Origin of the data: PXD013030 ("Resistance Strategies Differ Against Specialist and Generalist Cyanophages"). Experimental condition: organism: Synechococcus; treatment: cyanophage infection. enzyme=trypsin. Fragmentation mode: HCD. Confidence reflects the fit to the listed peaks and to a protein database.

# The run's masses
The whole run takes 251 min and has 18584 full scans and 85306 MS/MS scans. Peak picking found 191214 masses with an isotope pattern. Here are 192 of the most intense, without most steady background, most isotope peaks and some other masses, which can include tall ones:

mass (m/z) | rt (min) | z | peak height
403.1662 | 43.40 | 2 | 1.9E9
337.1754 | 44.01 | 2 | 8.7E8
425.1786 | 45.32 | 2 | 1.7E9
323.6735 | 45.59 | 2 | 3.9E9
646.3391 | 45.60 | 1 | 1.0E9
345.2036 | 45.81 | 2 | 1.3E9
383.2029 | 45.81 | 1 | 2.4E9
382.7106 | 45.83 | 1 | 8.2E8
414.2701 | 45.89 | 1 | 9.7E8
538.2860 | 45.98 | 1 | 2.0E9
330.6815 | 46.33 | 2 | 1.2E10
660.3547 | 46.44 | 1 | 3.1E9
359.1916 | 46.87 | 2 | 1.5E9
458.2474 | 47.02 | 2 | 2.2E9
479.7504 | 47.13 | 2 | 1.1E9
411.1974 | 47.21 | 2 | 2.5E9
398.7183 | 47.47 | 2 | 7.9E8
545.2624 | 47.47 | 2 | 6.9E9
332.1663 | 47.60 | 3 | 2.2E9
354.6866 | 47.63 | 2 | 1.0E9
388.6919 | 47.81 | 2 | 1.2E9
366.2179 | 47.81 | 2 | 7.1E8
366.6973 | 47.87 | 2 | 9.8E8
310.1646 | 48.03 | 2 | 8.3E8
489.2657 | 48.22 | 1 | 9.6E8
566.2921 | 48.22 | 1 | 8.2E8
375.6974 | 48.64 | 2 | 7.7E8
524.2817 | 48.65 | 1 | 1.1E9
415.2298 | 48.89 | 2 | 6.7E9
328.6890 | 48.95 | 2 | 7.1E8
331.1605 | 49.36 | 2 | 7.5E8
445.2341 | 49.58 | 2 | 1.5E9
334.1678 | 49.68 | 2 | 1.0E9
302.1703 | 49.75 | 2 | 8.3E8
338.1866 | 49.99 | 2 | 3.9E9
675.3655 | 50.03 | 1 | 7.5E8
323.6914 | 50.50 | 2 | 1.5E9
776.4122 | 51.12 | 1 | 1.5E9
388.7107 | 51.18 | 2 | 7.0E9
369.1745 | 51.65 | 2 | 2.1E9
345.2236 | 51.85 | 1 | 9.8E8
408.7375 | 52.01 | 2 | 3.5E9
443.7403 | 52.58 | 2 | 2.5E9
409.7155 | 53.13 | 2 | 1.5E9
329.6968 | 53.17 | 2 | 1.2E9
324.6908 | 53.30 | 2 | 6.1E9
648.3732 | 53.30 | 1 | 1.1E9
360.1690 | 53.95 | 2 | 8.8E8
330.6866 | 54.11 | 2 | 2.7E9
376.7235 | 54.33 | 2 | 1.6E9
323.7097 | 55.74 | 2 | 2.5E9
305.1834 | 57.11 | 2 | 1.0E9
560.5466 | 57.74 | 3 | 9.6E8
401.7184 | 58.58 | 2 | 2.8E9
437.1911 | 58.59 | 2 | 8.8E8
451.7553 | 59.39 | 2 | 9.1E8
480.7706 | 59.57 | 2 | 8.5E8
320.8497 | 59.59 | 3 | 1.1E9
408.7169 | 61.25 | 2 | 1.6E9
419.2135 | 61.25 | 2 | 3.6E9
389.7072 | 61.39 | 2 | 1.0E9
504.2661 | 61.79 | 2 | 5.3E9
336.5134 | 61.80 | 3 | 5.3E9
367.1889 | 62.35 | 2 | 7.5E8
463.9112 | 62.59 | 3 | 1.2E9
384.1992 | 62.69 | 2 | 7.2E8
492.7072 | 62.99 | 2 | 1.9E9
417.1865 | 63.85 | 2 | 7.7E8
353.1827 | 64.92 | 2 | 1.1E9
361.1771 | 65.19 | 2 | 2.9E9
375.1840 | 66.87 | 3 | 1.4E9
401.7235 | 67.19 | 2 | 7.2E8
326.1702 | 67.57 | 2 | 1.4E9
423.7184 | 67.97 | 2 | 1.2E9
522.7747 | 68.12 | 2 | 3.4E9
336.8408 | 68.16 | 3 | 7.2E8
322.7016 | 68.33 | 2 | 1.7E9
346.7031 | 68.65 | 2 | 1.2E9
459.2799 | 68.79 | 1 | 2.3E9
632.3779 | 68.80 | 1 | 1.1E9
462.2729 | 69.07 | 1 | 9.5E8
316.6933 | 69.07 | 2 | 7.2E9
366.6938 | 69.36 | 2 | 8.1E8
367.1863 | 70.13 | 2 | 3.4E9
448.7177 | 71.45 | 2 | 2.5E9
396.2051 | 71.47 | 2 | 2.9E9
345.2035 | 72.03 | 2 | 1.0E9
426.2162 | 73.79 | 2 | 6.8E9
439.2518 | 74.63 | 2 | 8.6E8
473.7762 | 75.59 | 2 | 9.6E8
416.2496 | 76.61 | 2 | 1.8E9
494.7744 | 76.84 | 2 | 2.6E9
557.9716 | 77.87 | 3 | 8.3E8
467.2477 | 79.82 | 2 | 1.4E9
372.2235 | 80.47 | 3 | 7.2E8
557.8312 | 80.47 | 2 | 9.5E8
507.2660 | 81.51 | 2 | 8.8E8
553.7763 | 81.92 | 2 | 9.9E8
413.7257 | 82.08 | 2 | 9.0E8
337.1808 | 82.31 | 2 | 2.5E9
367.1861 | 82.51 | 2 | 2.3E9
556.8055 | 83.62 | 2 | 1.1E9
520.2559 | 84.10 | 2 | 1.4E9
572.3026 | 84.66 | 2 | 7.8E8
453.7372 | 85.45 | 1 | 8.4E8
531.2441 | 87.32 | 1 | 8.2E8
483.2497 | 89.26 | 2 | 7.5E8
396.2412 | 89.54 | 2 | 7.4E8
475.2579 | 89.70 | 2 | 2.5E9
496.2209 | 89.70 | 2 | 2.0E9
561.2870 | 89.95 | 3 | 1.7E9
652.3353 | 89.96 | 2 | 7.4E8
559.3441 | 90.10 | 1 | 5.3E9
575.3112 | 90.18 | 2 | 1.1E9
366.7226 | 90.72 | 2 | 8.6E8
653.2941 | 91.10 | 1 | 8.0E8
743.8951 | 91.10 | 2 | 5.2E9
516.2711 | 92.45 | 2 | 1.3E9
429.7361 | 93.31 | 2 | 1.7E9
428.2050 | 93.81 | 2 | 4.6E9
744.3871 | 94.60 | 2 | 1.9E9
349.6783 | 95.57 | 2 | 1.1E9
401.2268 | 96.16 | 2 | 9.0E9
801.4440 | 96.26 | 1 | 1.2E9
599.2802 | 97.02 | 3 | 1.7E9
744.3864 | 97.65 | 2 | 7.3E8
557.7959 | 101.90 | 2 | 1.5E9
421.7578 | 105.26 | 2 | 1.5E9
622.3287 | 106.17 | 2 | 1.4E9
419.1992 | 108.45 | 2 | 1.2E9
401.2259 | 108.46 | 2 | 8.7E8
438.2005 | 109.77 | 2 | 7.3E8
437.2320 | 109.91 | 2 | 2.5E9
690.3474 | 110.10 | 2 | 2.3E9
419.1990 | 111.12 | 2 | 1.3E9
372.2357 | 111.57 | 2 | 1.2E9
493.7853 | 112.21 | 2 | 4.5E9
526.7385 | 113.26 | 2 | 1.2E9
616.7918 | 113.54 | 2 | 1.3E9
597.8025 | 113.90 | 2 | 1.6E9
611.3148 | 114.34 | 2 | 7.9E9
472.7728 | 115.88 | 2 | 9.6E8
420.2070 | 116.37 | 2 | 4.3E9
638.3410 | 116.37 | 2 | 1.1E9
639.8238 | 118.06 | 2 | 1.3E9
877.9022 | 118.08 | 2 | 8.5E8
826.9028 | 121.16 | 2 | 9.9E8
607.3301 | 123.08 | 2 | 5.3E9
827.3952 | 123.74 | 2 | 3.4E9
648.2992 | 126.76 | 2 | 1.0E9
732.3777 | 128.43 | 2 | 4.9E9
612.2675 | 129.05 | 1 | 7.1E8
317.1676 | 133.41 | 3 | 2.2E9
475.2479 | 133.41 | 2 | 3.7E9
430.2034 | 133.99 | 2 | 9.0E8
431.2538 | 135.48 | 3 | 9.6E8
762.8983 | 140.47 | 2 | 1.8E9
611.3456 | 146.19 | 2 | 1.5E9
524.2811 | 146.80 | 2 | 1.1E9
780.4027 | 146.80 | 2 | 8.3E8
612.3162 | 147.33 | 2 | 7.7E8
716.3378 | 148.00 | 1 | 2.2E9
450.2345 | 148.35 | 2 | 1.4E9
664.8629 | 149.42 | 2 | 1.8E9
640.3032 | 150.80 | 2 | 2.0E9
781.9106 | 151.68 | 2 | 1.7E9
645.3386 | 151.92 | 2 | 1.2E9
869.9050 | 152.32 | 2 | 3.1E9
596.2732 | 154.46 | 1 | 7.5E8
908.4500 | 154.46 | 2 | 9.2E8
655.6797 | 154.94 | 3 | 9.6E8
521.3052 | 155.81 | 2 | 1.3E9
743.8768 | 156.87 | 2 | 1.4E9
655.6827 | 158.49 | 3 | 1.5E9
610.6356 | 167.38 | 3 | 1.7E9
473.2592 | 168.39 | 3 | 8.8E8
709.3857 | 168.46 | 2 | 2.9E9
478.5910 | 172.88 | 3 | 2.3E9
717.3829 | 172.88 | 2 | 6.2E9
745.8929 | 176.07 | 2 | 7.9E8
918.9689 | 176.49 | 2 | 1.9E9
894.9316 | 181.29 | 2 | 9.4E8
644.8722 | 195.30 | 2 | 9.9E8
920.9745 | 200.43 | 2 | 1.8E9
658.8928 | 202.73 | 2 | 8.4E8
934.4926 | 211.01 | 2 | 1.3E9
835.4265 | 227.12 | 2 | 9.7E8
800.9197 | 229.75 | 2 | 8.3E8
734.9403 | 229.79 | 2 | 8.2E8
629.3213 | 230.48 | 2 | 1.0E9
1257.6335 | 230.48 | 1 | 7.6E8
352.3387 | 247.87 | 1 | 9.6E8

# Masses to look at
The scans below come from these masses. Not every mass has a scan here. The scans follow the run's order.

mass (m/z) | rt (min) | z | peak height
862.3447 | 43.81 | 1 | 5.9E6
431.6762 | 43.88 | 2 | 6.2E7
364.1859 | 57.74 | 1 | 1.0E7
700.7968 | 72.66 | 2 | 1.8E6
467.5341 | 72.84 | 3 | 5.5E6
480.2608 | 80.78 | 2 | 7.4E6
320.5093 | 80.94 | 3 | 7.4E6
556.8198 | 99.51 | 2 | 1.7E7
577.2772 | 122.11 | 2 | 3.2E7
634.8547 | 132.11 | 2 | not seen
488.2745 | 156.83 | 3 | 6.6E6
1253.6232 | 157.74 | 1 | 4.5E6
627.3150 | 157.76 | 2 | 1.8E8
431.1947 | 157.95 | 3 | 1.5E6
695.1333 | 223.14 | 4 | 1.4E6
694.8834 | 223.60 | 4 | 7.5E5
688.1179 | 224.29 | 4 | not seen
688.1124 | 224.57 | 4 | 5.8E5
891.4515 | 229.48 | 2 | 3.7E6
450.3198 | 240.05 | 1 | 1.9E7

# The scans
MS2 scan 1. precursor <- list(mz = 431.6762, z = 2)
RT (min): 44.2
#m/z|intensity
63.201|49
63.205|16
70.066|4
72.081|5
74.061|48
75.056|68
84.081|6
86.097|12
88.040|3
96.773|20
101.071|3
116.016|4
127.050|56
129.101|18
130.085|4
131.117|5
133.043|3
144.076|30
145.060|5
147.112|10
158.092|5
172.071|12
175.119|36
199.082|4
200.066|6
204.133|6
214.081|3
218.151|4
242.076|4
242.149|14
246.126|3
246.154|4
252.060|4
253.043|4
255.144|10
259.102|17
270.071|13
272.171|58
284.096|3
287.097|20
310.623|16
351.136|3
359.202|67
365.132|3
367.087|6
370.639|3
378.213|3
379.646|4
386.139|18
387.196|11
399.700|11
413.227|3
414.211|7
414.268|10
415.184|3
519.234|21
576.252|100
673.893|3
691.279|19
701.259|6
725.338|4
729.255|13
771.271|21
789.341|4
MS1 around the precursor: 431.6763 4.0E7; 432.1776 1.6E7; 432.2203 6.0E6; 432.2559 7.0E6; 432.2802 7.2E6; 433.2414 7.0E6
Likeliest peptide: (+57.02)-NDGC(+57.02)SPR
Probability: 0.90
Ions assigned: {"70.07": "P immonium", "88.04": "D immonium", "133.04": "C(cam) immonium", "144.08": "a1", "158.09": "y1-NH3", "172.07": "b1", "175.12": "y1", "255.14": "y2-NH3", "259.10": "a2", "270.07": "b2-NH3", "272.17": "y2", "287.10": "b2", "359.20": "y3", "519.23": "y4", "576.25": "y5", "691.28": "y6"}

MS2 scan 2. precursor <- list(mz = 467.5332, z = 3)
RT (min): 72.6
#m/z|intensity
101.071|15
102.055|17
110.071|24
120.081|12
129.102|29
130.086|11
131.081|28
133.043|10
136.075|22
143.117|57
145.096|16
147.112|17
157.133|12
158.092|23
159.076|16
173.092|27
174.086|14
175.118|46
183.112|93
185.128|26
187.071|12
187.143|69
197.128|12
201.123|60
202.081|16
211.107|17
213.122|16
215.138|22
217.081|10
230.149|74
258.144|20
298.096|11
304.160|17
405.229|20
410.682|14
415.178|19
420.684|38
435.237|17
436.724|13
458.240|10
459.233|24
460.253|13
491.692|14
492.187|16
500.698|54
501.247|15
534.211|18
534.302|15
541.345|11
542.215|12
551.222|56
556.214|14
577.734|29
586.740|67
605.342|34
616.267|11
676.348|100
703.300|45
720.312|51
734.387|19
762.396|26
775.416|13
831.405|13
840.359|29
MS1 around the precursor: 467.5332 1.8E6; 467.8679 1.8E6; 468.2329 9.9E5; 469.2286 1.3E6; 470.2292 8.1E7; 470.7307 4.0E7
Likeliest peptide: EVATC(+57.02)HSDYYR
Probability: 0.99
Ions assigned: {"102.06": "a1", "110.07": "H immonium", "133.04": "C(cam) immonium", "136.08": "Y immonium", "158.09": "y1-NH3", "175.12": "y1", "201.12": "a2", "211.11": "b2-H2O", "420.68": "y6^2", "491.69": "y7-H2O^2", "492.19": "y7-NH3^2", "500.70": "y7^2", "501.25": "y3", "542.22": "y8-H2O^2", "551.22": "y8^2", "577.73": "y9-H2O^2", "586.74": "y9^2", "616.27": "y4", "703.30": "y5", "840.36": "y6"}

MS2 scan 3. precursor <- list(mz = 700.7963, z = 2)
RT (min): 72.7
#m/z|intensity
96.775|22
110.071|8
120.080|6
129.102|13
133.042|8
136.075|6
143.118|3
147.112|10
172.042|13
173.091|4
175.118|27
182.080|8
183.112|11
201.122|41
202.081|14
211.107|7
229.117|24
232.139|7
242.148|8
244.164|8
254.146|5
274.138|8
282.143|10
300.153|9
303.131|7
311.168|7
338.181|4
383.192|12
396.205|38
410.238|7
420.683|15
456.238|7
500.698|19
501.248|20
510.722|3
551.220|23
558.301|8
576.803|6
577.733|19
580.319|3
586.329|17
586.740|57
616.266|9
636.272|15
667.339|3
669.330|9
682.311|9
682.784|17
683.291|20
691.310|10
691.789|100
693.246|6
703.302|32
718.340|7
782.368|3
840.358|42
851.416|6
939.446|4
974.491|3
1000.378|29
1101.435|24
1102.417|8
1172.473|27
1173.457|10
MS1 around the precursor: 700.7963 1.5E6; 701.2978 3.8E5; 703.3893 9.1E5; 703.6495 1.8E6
The same neutral mass as scan 2, at another charge and at about the same time. The peaks in common include that scan's y3, y4, y5, y6, y6^2, y7^2, y8^2 and y9^2.
Likeliest peptide: EVATC(+57.02)HSDYYR
Probability: 0.99
Ions assigned: {"110.07": "H immonium", "133.04": "C(cam) immonium", "136.08": "Y immonium", "173.09": "internal AT", "175.12": "y1", "201.12": "a2", "211.11": "b2-H2O", "229.12": "b2", "282.14": "b3-H2O", "300.15": "b3", "338.18": "y2", "383.19": "b4-H2O", "420.68": "y6^2", "500.70": "y7^2", "501.25": "y3", "551.22": "y8^2", "577.73": "y9-H2O^2", "586.74": "y9^2", "616.27": "y4", "636.27": "y10^2", "691.79": "precursor-H2O^2", "703.30": "y5", "840.36": "y6", "1000.38": "y7", "1101.44": "y8", "1172.47": "y9"}

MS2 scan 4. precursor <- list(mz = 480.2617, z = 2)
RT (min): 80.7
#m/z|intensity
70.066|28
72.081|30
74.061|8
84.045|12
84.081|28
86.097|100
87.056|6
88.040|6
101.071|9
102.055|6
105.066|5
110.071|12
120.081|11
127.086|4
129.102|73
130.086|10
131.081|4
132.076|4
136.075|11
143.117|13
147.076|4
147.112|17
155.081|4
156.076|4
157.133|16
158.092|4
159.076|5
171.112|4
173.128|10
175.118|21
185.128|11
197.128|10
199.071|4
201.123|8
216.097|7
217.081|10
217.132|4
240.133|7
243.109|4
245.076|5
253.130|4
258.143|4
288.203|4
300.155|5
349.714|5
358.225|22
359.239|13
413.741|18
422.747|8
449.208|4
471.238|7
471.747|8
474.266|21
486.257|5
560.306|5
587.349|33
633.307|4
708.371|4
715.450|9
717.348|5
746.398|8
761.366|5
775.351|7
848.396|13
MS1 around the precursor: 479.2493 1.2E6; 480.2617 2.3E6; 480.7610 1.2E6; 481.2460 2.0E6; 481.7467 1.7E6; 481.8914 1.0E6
Likeliest peptide: DEKLDAIR
Probability: 0.99
Ions assigned: {"84.05": "E-H2O immonium", "84.08": "K-NH3 immonium", "86.10": "L/I immonium", "88.04": "a1", "102.06": "E immonium", "158.09": "y1-NH3", "175.12": "y1", "217.08": "a2", "245.08": "b2", "288.20": "y2", "300.16": "internal LDA", "349.71": "y6-NH3^2", "358.23": "y6^2", "359.24": "y3", "413.74": "y7-H2O^2", "422.75": "y7^2", "471.75": "precursor-NH3^2", "474.27": "y4", "486.26": "b4", "587.35": "y5", "715.45": "y6"}

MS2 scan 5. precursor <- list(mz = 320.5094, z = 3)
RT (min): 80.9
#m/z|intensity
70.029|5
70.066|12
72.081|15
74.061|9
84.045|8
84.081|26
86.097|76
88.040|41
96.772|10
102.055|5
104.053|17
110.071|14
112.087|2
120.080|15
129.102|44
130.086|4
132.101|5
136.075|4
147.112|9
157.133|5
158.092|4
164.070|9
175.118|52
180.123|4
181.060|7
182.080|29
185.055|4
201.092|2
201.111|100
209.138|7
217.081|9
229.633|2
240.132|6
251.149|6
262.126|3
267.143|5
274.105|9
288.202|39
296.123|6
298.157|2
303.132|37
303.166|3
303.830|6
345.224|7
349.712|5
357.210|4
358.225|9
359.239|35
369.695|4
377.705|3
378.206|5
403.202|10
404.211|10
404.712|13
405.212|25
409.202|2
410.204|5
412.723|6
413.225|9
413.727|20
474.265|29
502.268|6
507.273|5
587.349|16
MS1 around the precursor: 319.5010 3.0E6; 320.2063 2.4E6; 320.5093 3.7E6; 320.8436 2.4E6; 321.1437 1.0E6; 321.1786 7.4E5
The same neutral mass as scan 4, at another charge and at about the same time. The peaks in common include scan 4's y1, y2, y3, y4, y5 and y6^2.
Likeliest peptide: DEKLDAIR
Probability: 0.99
Ions assigned: {"84.05": "E-H2O immonium", "84.08": "K-NH3 immonium", "86.10": "L/I immonium", "88.04": "a1", "102.06": "E immonium", "112.09": "R-NH3 immonium", "158.09": "y1-NH3", "175.12": "y1", "180.12": "y3^2", "217.08": "a2", "288.20": "y2", "349.71": "y6-NH3^2", "357.21": "internal KLD", "358.23": "y6^2", "359.24": "y3", "474.27": "y4", "587.35": "y5"}

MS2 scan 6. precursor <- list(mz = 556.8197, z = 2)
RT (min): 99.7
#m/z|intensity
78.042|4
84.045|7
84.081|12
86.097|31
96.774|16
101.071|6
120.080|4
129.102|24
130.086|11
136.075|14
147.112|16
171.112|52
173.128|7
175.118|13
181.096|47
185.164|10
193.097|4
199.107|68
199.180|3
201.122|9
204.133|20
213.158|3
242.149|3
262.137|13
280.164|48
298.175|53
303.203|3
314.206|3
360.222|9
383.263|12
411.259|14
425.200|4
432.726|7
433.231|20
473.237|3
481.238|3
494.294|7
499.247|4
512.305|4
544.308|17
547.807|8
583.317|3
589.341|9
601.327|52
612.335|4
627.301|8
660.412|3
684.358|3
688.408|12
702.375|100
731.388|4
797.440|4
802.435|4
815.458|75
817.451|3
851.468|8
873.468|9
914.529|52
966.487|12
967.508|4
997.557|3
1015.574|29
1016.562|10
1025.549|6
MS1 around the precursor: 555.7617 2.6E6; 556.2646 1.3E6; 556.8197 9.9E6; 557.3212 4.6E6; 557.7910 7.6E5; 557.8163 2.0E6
Likeliest peptide: PTVLTGPSGVGK
Probability: 0.99
Ions assigned: {"84.08": "K-NH3 immonium", "86.10": "L/I immonium", "129.10": "y1-H2O", "130.09": "y1-NH3", "147.11": "y1", "171.11": "a2", "173.13": "internal TV-CO", "181.10": "b2-H2O", "185.16": "internal VL-CO", "199.11": "b2", "201.12": "internal TV", "204.13": "y2", "213.16": "internal VL", "280.16": "b3-H2O", "298.18": "b3", "303.20": "y3", "314.21": "internal TVL", "360.22": "y4", "383.26": "a4", "411.26": "b4", "494.29": "b5-H2O", "512.31": "b5", "544.31": "y6", "547.81": "precursor-H2O^2", "583.32": "y7-H2O", "601.33": "y7", "684.36": "y8-H2O", "702.38": "y8", "797.44": "y9-H2O", "815.46": "y9", "914.53": "y10", "997.56": "y11-H2O", "1015.57": "y11"}

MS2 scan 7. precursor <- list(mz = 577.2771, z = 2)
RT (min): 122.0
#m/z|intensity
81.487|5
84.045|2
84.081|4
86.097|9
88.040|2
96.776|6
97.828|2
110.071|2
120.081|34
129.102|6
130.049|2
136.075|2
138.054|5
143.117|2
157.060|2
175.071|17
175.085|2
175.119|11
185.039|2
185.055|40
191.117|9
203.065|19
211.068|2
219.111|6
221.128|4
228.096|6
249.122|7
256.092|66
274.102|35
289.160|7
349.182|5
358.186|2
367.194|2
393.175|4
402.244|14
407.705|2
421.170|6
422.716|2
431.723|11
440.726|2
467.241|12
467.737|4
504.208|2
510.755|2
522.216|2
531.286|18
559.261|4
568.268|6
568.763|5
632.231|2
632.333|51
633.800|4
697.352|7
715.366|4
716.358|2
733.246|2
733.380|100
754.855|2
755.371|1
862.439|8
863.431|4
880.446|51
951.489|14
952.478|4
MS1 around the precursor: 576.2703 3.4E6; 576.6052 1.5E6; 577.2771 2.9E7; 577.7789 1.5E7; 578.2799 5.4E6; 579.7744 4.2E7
Likeliest peptide: DSAFTTELNR
Probability: 0.99
Ions assigned: {"84.05": "E-H2O immonium", "86.10": "L/I immonium", "88.04": "a1", "120.08": "F immonium", "175.07": "a2", "175.12": "y1", "185.06": "b2-H2O", "191.12": "internal AF-CO", "203.07": "b2", "219.11": "internal AF", "221.13": "internal FT-CO", "249.12": "internal FT", "256.09": "b3-H2O", "274.10": "b3", "289.16": "y2", "358.19": "y6-H2O^2", "367.19": "y6^2", "393.18": "a4", "402.24": "y3", "421.17": "b4", "431.72": "y7-H2O^2", "440.73": "y7^2", "467.24": "y8-H2O^2", "467.74": "y8-NH3^2", "504.21": "b5-H2O", "510.76": "y9-H2O^2", "522.22": "b5", "531.29": "y4", "568.27": "precursor-H2O^2", "568.76": "precursor-NH3^2", "632.33": "y5", "715.37": "y6-H2O", "716.36": "y6-NH3", "733.38": "y6", "862.44": "y7-H2O", "880.45": "y7", "951.49": "y8"}

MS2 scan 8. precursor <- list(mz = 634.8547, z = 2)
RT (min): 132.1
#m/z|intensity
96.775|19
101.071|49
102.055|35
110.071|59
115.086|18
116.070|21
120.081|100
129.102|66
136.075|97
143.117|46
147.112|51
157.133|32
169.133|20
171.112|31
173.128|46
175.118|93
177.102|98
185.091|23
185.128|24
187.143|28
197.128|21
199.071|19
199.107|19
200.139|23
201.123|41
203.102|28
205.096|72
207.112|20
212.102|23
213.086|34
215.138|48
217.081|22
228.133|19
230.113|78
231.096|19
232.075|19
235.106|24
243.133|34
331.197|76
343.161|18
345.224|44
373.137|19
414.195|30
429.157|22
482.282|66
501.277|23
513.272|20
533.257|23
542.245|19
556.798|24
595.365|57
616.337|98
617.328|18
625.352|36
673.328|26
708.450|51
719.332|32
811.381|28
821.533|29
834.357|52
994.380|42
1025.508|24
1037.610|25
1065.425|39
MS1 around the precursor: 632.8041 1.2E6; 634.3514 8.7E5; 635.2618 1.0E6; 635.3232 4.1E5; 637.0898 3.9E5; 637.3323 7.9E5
Likeliest peptide: ETSELLIHGIR with an M+1 precursor
Probability: 0.99
Ions assigned: {"102.06": "a1", "110.07": "H immonium", "175.12": "y1", "203.10": "a2", "213.09": "b2-H2O", "231.10": "b2", "345.22": "y3", "429.16": "b4-H2O", "482.28": "y4", "542.25": "b5-H2O", "595.37": "y5", "625.35": "precursor-H2O^2", "708.45": "y6", "821.53": "y7", "1037.61": "y9"}

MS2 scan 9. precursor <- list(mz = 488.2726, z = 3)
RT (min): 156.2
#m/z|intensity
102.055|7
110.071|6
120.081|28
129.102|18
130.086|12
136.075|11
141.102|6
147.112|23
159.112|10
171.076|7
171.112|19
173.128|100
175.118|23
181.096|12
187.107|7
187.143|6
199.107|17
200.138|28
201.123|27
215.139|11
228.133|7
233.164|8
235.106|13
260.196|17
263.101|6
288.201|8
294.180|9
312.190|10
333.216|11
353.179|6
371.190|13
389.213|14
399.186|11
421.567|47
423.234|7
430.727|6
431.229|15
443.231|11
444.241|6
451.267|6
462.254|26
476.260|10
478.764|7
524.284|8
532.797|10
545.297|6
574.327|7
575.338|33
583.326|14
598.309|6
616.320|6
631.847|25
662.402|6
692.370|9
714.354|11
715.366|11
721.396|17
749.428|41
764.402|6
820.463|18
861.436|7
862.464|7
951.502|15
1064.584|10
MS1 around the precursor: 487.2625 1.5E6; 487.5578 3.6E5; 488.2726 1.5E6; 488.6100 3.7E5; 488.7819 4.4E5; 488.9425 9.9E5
Likeliest peptide: SIPTLMVFK(+57.02)GGQK
Probability: 0.75
Alternative assignments: none of these, 0.25
Ions assigned: {"120.08": "F immonium", "129.10": "y1-H2O", "130.09": "y1-NH3", "147.11": "y1", "173.13": "a2", "201.12": "b2", "294.18": "internal IPT-H2O", "312.19": "internal IPT", "389.21": "y4", "421.57": "y11^3", "443.23": "internal PTLM", "476.26": "y8^2", "524.28": "y9-NH3^2", "532.80": "y9^2", "574.33": "y5", "583.33": "y10^2", "631.85": "y11^2", "721.40": "y6", "820.46": "y7", "951.50": "y8", "1064.58": "y9"}

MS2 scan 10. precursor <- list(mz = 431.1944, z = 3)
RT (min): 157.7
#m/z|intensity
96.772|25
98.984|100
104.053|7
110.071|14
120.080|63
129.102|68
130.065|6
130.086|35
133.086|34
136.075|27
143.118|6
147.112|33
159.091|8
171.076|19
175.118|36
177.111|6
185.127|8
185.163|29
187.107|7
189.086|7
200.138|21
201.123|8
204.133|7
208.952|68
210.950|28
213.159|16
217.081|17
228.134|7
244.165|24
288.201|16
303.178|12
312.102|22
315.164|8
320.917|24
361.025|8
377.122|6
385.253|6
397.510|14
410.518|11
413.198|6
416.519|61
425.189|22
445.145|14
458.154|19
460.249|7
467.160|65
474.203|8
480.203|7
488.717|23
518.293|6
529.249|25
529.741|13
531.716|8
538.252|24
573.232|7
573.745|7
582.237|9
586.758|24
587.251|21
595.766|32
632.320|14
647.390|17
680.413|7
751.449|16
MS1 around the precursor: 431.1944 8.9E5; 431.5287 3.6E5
Likeliest peptide: TDVSFTEDVLK with a calcium ion in place of two protons (+37.947 Da) (unlocalised)
Probability: 0.35
Alternative assignments: none of these, 0.65
Ions assigned: {"120.08": "F immonium", "129.10": "y1-H2O", "130.09": "y1-NH3", "147.11": "y1", "189.09": "a2", "217.08": "b2", "397.51": "y10^3", "425.19": "precursor-H2O^3", "480.20": "y8-NH3^2", "488.72": "y8^2", "529.25": "y9-H2O^2", "529.74": "y9-NH3^2", "538.25": "y9^2", "586.76": "y10-H2O^2", "587.25": "y10-NH3^2", "595.77": "y10^2"}

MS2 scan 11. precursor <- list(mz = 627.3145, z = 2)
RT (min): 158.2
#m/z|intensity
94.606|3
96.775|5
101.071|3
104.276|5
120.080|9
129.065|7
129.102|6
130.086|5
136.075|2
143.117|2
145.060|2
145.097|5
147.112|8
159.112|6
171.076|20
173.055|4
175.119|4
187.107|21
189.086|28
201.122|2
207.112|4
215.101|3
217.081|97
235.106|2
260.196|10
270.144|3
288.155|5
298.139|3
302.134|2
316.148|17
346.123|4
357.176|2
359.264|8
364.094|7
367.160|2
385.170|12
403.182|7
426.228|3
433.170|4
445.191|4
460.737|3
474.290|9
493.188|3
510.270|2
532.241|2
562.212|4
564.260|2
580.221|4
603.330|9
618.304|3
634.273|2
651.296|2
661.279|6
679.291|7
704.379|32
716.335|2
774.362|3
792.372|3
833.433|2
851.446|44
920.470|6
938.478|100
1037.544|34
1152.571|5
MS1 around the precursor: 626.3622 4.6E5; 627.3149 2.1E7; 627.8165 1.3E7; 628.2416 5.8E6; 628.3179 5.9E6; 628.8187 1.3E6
Likeliest peptide: TDVSFTEDVLK
Probability: 0.99
Ions assigned: {"120.08": "F immonium", "129.10": "y1-H2O", "130.09": "y1-NH3", "147.11": "y1", "159.11": "internal VS-CO", "187.11": "internal VS", "189.09": "a2", "207.11": "internal SF-CO", "215.10": "internal DV", "217.08": "b2", "235.11": "internal SF", "260.20": "y2", "288.16": "a3", "298.14": "b3-H2O", "302.13": "internal DVS", "316.15": "b3", "346.12": "internal TED", "359.26": "y3", "385.17": "b4-H2O", "403.18": "b4", "426.23": "y7^2", "445.19": "internal TEDV", "460.74": "y8-H2O^2", "474.29": "y4", "493.19": "internal FTED", "510.27": "y9-H2O^2", "532.24": "b5-H2O", "603.33": "y5", "618.30": "precursor-H2O^2", "651.30": "b6", "704.38": "y6", "833.43": "y7-H2O", "851.45": "y7", "920.47": "y8-H2O", "938.48": "y8", "1037.54": "y9", "1152.57": "y10"}

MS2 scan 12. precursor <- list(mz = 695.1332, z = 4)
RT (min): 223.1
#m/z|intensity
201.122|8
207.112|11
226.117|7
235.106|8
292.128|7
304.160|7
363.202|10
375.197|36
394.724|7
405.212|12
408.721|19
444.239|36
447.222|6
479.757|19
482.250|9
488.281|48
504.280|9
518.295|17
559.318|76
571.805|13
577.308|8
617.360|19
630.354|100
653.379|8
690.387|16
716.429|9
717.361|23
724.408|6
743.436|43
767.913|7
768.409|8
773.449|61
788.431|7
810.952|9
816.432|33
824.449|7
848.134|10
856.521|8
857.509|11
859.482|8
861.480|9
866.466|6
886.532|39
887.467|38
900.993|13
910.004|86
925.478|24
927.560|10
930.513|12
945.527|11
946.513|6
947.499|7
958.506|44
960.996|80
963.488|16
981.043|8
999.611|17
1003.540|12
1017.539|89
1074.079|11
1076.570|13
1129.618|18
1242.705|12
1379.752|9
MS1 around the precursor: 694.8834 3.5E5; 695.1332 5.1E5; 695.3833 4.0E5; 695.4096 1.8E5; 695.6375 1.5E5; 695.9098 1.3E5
Likeliest peptide: YATRPGAVAAPTAGLHLSDALLAAIAER with an M+1 precursor
Probability: 0.99
Ions assigned: {"201.12": "internal LS", "207.11": "a2", "226.12": "internal PGA", "235.11": "b2", "304.16": "y2", "375.20": "y3", "408.72": "b8^2", "444.24": "b9^2", "479.76": "b10^2", "488.28": "y4", "559.32": "y5", "577.31": "internal PTAGLH", "630.35": "y6", "690.39": "y13^2", "717.36": "b7", "743.44": "y7", "767.91": "b16^2", "768.41": "b16^2 iso1", "810.95": "y16^2", "816.43": "b8", "824.45": "b17^2", "848.13": "y26^3", "856.52": "y8", "861.48": "y17^2", "887.47": "b9", "900.99": "y18-H2O^2", "910.00": "y18^2", "925.48": "b19^2", "927.56": "y9", "930.51": "a10", "945.53": "y19^2", "958.51": "b10", "961.00": "b20^2", "981.04": "y20^2", "1017.54": "b21^2", "1074.08": "b22^2", "1129.62": "y11", "1242.71": "y12", "1379.75": "y13"}

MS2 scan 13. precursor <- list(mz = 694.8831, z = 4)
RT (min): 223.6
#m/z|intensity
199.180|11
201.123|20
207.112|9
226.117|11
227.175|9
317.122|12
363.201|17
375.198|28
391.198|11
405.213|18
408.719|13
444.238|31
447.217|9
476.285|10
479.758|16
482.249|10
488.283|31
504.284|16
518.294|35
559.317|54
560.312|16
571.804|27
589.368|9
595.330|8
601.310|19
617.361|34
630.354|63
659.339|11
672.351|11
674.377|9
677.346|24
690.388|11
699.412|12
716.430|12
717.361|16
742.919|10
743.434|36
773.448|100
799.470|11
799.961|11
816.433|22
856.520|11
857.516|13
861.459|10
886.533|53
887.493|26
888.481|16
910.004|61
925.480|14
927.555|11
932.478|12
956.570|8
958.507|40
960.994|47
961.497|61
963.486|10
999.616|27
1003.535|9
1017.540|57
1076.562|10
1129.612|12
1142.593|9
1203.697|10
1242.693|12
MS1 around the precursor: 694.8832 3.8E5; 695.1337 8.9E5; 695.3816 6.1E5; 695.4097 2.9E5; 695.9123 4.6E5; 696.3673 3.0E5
Likeliest peptide: YATRPGAVAAPTAGLHLSDALLAAIAER
Probability: 0.99
Ions assigned: {"199.18": "internal LL-CO", "201.12": "internal LS", "207.11": "a2", "226.12": "internal PGA", "227.18": "internal LL", "375.20": "y3", "408.72": "b8^2", "444.24": "b9^2", "479.76": "b10^2", "488.28": "y4", "559.32": "y5", "630.35": "y6", "690.39": "y13^2", "717.36": "b7", "743.43": "y7", "816.43": "b8", "856.52": "y8", "910.00": "y18^2", "925.48": "b19^2", "927.56": "y9", "958.51": "b10", "960.99": "b20^2", "961.50": "b20^2 iso1", "1017.54": "b21^2", "1129.61": "y11", "1242.69": "y12"}

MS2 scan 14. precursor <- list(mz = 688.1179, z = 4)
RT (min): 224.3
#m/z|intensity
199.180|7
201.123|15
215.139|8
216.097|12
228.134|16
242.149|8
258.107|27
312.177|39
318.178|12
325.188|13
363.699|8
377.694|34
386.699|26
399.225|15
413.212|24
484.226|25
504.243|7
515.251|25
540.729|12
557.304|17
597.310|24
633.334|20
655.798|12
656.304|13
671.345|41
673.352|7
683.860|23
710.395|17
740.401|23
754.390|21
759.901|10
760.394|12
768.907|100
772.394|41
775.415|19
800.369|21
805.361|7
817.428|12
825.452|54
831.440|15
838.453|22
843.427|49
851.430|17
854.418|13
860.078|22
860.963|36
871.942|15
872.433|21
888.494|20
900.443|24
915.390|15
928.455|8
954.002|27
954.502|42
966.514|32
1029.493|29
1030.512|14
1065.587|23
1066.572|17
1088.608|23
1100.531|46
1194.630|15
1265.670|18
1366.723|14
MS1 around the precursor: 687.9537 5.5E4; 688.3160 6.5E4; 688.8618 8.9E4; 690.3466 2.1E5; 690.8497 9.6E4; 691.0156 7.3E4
Likeliest peptide: RIEGTNTAGEAIGLTAEVQQLLGDHR
Probability: 0.90
Ions assigned: {"215.14": "internal LT", "216.10": "internal TN", "228.13": "internal VQ", "242.15": "internal QL", "258.11": "internal AGE", "312.18": "y2", "377.69": "b7-H2O^2", "386.70": "b7^2", "399.23": "internal LLGD", "413.21": "b8-H2O^2", "484.23": "y4", "515.25": "b10^2", "557.30": "b5", "597.31": "y5", "633.33": "y11^2", "671.35": "b6", "683.86": "y12^2", "710.40": "y6", "740.40": "y13^2", "754.39": "b7-H2O", "759.90": "y14-H2O^2", "760.39": "y14-NH3^2", "768.91": "y14^2", "772.39": "b7", "825.45": "y15^2", "838.45": "y7", "843.43": "b8", "860.96": "y16^2", "900.44": "b9", "954.00": "y18^2", "954.50": "y18^2 iso1", "966.51": "y8", "1029.49": "b10", "1065.59": "y9", "1100.53": "b11", "1194.63": "y10", "1265.67": "y11", "1366.72": "y12"}

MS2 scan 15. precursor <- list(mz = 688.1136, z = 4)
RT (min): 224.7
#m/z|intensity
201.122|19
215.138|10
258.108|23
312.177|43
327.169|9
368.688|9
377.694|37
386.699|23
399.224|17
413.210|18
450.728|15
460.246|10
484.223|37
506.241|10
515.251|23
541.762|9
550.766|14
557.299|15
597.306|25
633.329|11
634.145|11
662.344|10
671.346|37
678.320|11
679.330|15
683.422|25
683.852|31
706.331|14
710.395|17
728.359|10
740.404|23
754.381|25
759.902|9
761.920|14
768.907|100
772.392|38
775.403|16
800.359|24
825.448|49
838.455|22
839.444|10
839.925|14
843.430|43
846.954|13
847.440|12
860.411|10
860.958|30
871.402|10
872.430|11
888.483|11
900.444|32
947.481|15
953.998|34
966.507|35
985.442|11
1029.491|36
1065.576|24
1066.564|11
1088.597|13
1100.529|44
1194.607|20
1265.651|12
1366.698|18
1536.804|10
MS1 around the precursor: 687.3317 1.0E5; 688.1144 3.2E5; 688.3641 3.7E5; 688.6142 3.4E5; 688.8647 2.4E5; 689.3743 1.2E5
The same precursor as scan 14 and at about the same time. Shared peaks include that scan's y11^2, y12, y12^2, y13^2, y14^2, y15^2, y16^2 and y18^2.
Likeliest peptide: RIEGTNTAGEAIGLTAEVQQLLGDHR
Probability: 0.99
Ions assigned: {"215.14": "internal LT", "258.11": "internal AGE", "312.18": "y2", "327.17": "b6-H2O^2", "377.69": "b7-H2O^2", "386.70": "b7^2", "399.22": "internal LLGD", "413.21": "b8-H2O^2", "450.73": "b9^2", "484.22": "y4", "506.24": "b10-H2O^2", "515.25": "b10^2", "541.76": "b11-H2O^2", "550.77": "b11^2", "557.30": "b5", "597.31": "y5", "633.33": "y11^2", "671.35": "b6", "683.85": "y12^2", "710.40": "y6", "740.40": "y13^2", "754.38": "b7-H2O", "759.90": "y14-H2O^2", "768.91": "y14^2", "772.39": "b7", "825.45": "y15^2", "838.46": "y7", "843.43": "b8", "860.96": "y16^2", "900.44": "b9", "947.48": "b19-H2O^2", "954.00": "y18^2", "966.51": "y8", "1029.49": "b10", "1065.58": "y9", "1100.53": "b11", "1194.61": "y10", "1265.65": "y11", "1366.70": "y12", "1536.80": "y14"}

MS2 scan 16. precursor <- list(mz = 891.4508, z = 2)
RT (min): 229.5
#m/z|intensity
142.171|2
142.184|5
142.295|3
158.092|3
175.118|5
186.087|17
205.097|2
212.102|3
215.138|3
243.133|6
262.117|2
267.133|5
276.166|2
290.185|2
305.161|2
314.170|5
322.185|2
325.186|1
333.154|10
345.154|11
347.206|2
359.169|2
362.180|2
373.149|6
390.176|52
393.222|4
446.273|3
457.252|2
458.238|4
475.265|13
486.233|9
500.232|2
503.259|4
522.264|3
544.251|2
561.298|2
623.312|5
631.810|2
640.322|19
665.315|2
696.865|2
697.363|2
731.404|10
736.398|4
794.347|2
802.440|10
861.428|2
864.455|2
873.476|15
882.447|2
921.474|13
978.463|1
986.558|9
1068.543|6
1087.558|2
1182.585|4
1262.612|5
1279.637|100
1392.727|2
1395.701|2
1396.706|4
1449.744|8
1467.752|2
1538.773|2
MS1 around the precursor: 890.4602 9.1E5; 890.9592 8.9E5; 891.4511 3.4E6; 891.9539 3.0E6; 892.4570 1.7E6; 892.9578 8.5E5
Likeliest peptide: (+57.02)-AGFGLPNFGQLTEAFR
Probability: 0.70
Alternative assignments: none of these, 0.30
Ions assigned: {"158.09": "a2", "175.12": "y1", "186.09": "b2", "205.10": "internal GF", "212.10": "internal PN", "215.14": "internal LT", "262.12": "internal NF", "305.16": "a3", "322.19": "y2", "325.19": "internal LPN", "333.15": "b3", "359.17": "internal PNF", "362.18": "a4", "390.18": "b4", "393.22": "y3", "475.27": "a5", "503.26": "b5", "522.26": "y4", "544.25": "internal PNFGQ", "623.31": "y5", "631.81": "y11-NH3^2", "640.32": "y11^2", "696.87": "y12^2", "697.36": "y12^2 iso1", "736.40": "y6", "861.43": "b8", "864.46": "y7", "882.45": "precursor-H2O^2", "921.47": "y8", "1068.54": "y9", "1182.59": "y10", "1262.61": "y11-NH3", "1279.64": "y11", "1392.73": "y12", "1449.74": "y13"}

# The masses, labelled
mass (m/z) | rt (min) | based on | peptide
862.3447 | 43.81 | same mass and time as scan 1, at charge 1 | (+57.02)-NDGC(+57.02)SPR
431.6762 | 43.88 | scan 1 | (+57.02)-NDGC(+57.02)SPR
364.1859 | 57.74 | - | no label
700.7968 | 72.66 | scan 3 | EVATC(+57.02)HSDYYR
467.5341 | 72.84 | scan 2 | EVATC(+57.02)HSDYYR
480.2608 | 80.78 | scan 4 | DEKLDAIR
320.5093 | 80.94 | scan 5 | DEKLDAIR
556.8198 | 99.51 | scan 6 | PTVLTGPSGVGK
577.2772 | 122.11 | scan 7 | DSAFTTELNR
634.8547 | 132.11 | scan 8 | ETSELLIHGIR with an M+1 precursor
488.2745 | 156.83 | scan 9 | SIPTLMVFK(+57.02)GGQK (uncertain)
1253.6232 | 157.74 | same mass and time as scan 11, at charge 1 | TDVSFTEDVLK
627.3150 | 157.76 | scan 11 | TDVSFTEDVLK
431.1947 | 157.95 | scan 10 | TDVSFTEDVLK + a calcium ion in place of two protons (+37.947 Da) (site open) (only a guess)
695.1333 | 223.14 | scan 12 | YATRPGAVAAPTAGLHLSDALLAAIAER with an M+1 precursor
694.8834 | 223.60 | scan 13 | YATRPGAVAAPTAGLHLSDALLAAIAER
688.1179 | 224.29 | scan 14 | RIEGTNTAGEAIGLTAEVQQLLGDHR
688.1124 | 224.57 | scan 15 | RIEGTNTAGEAIGLTAEVQQLLGDHR
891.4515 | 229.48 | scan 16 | (+57.02)-AGFGLPNFGQLTEAFR (uncertain)
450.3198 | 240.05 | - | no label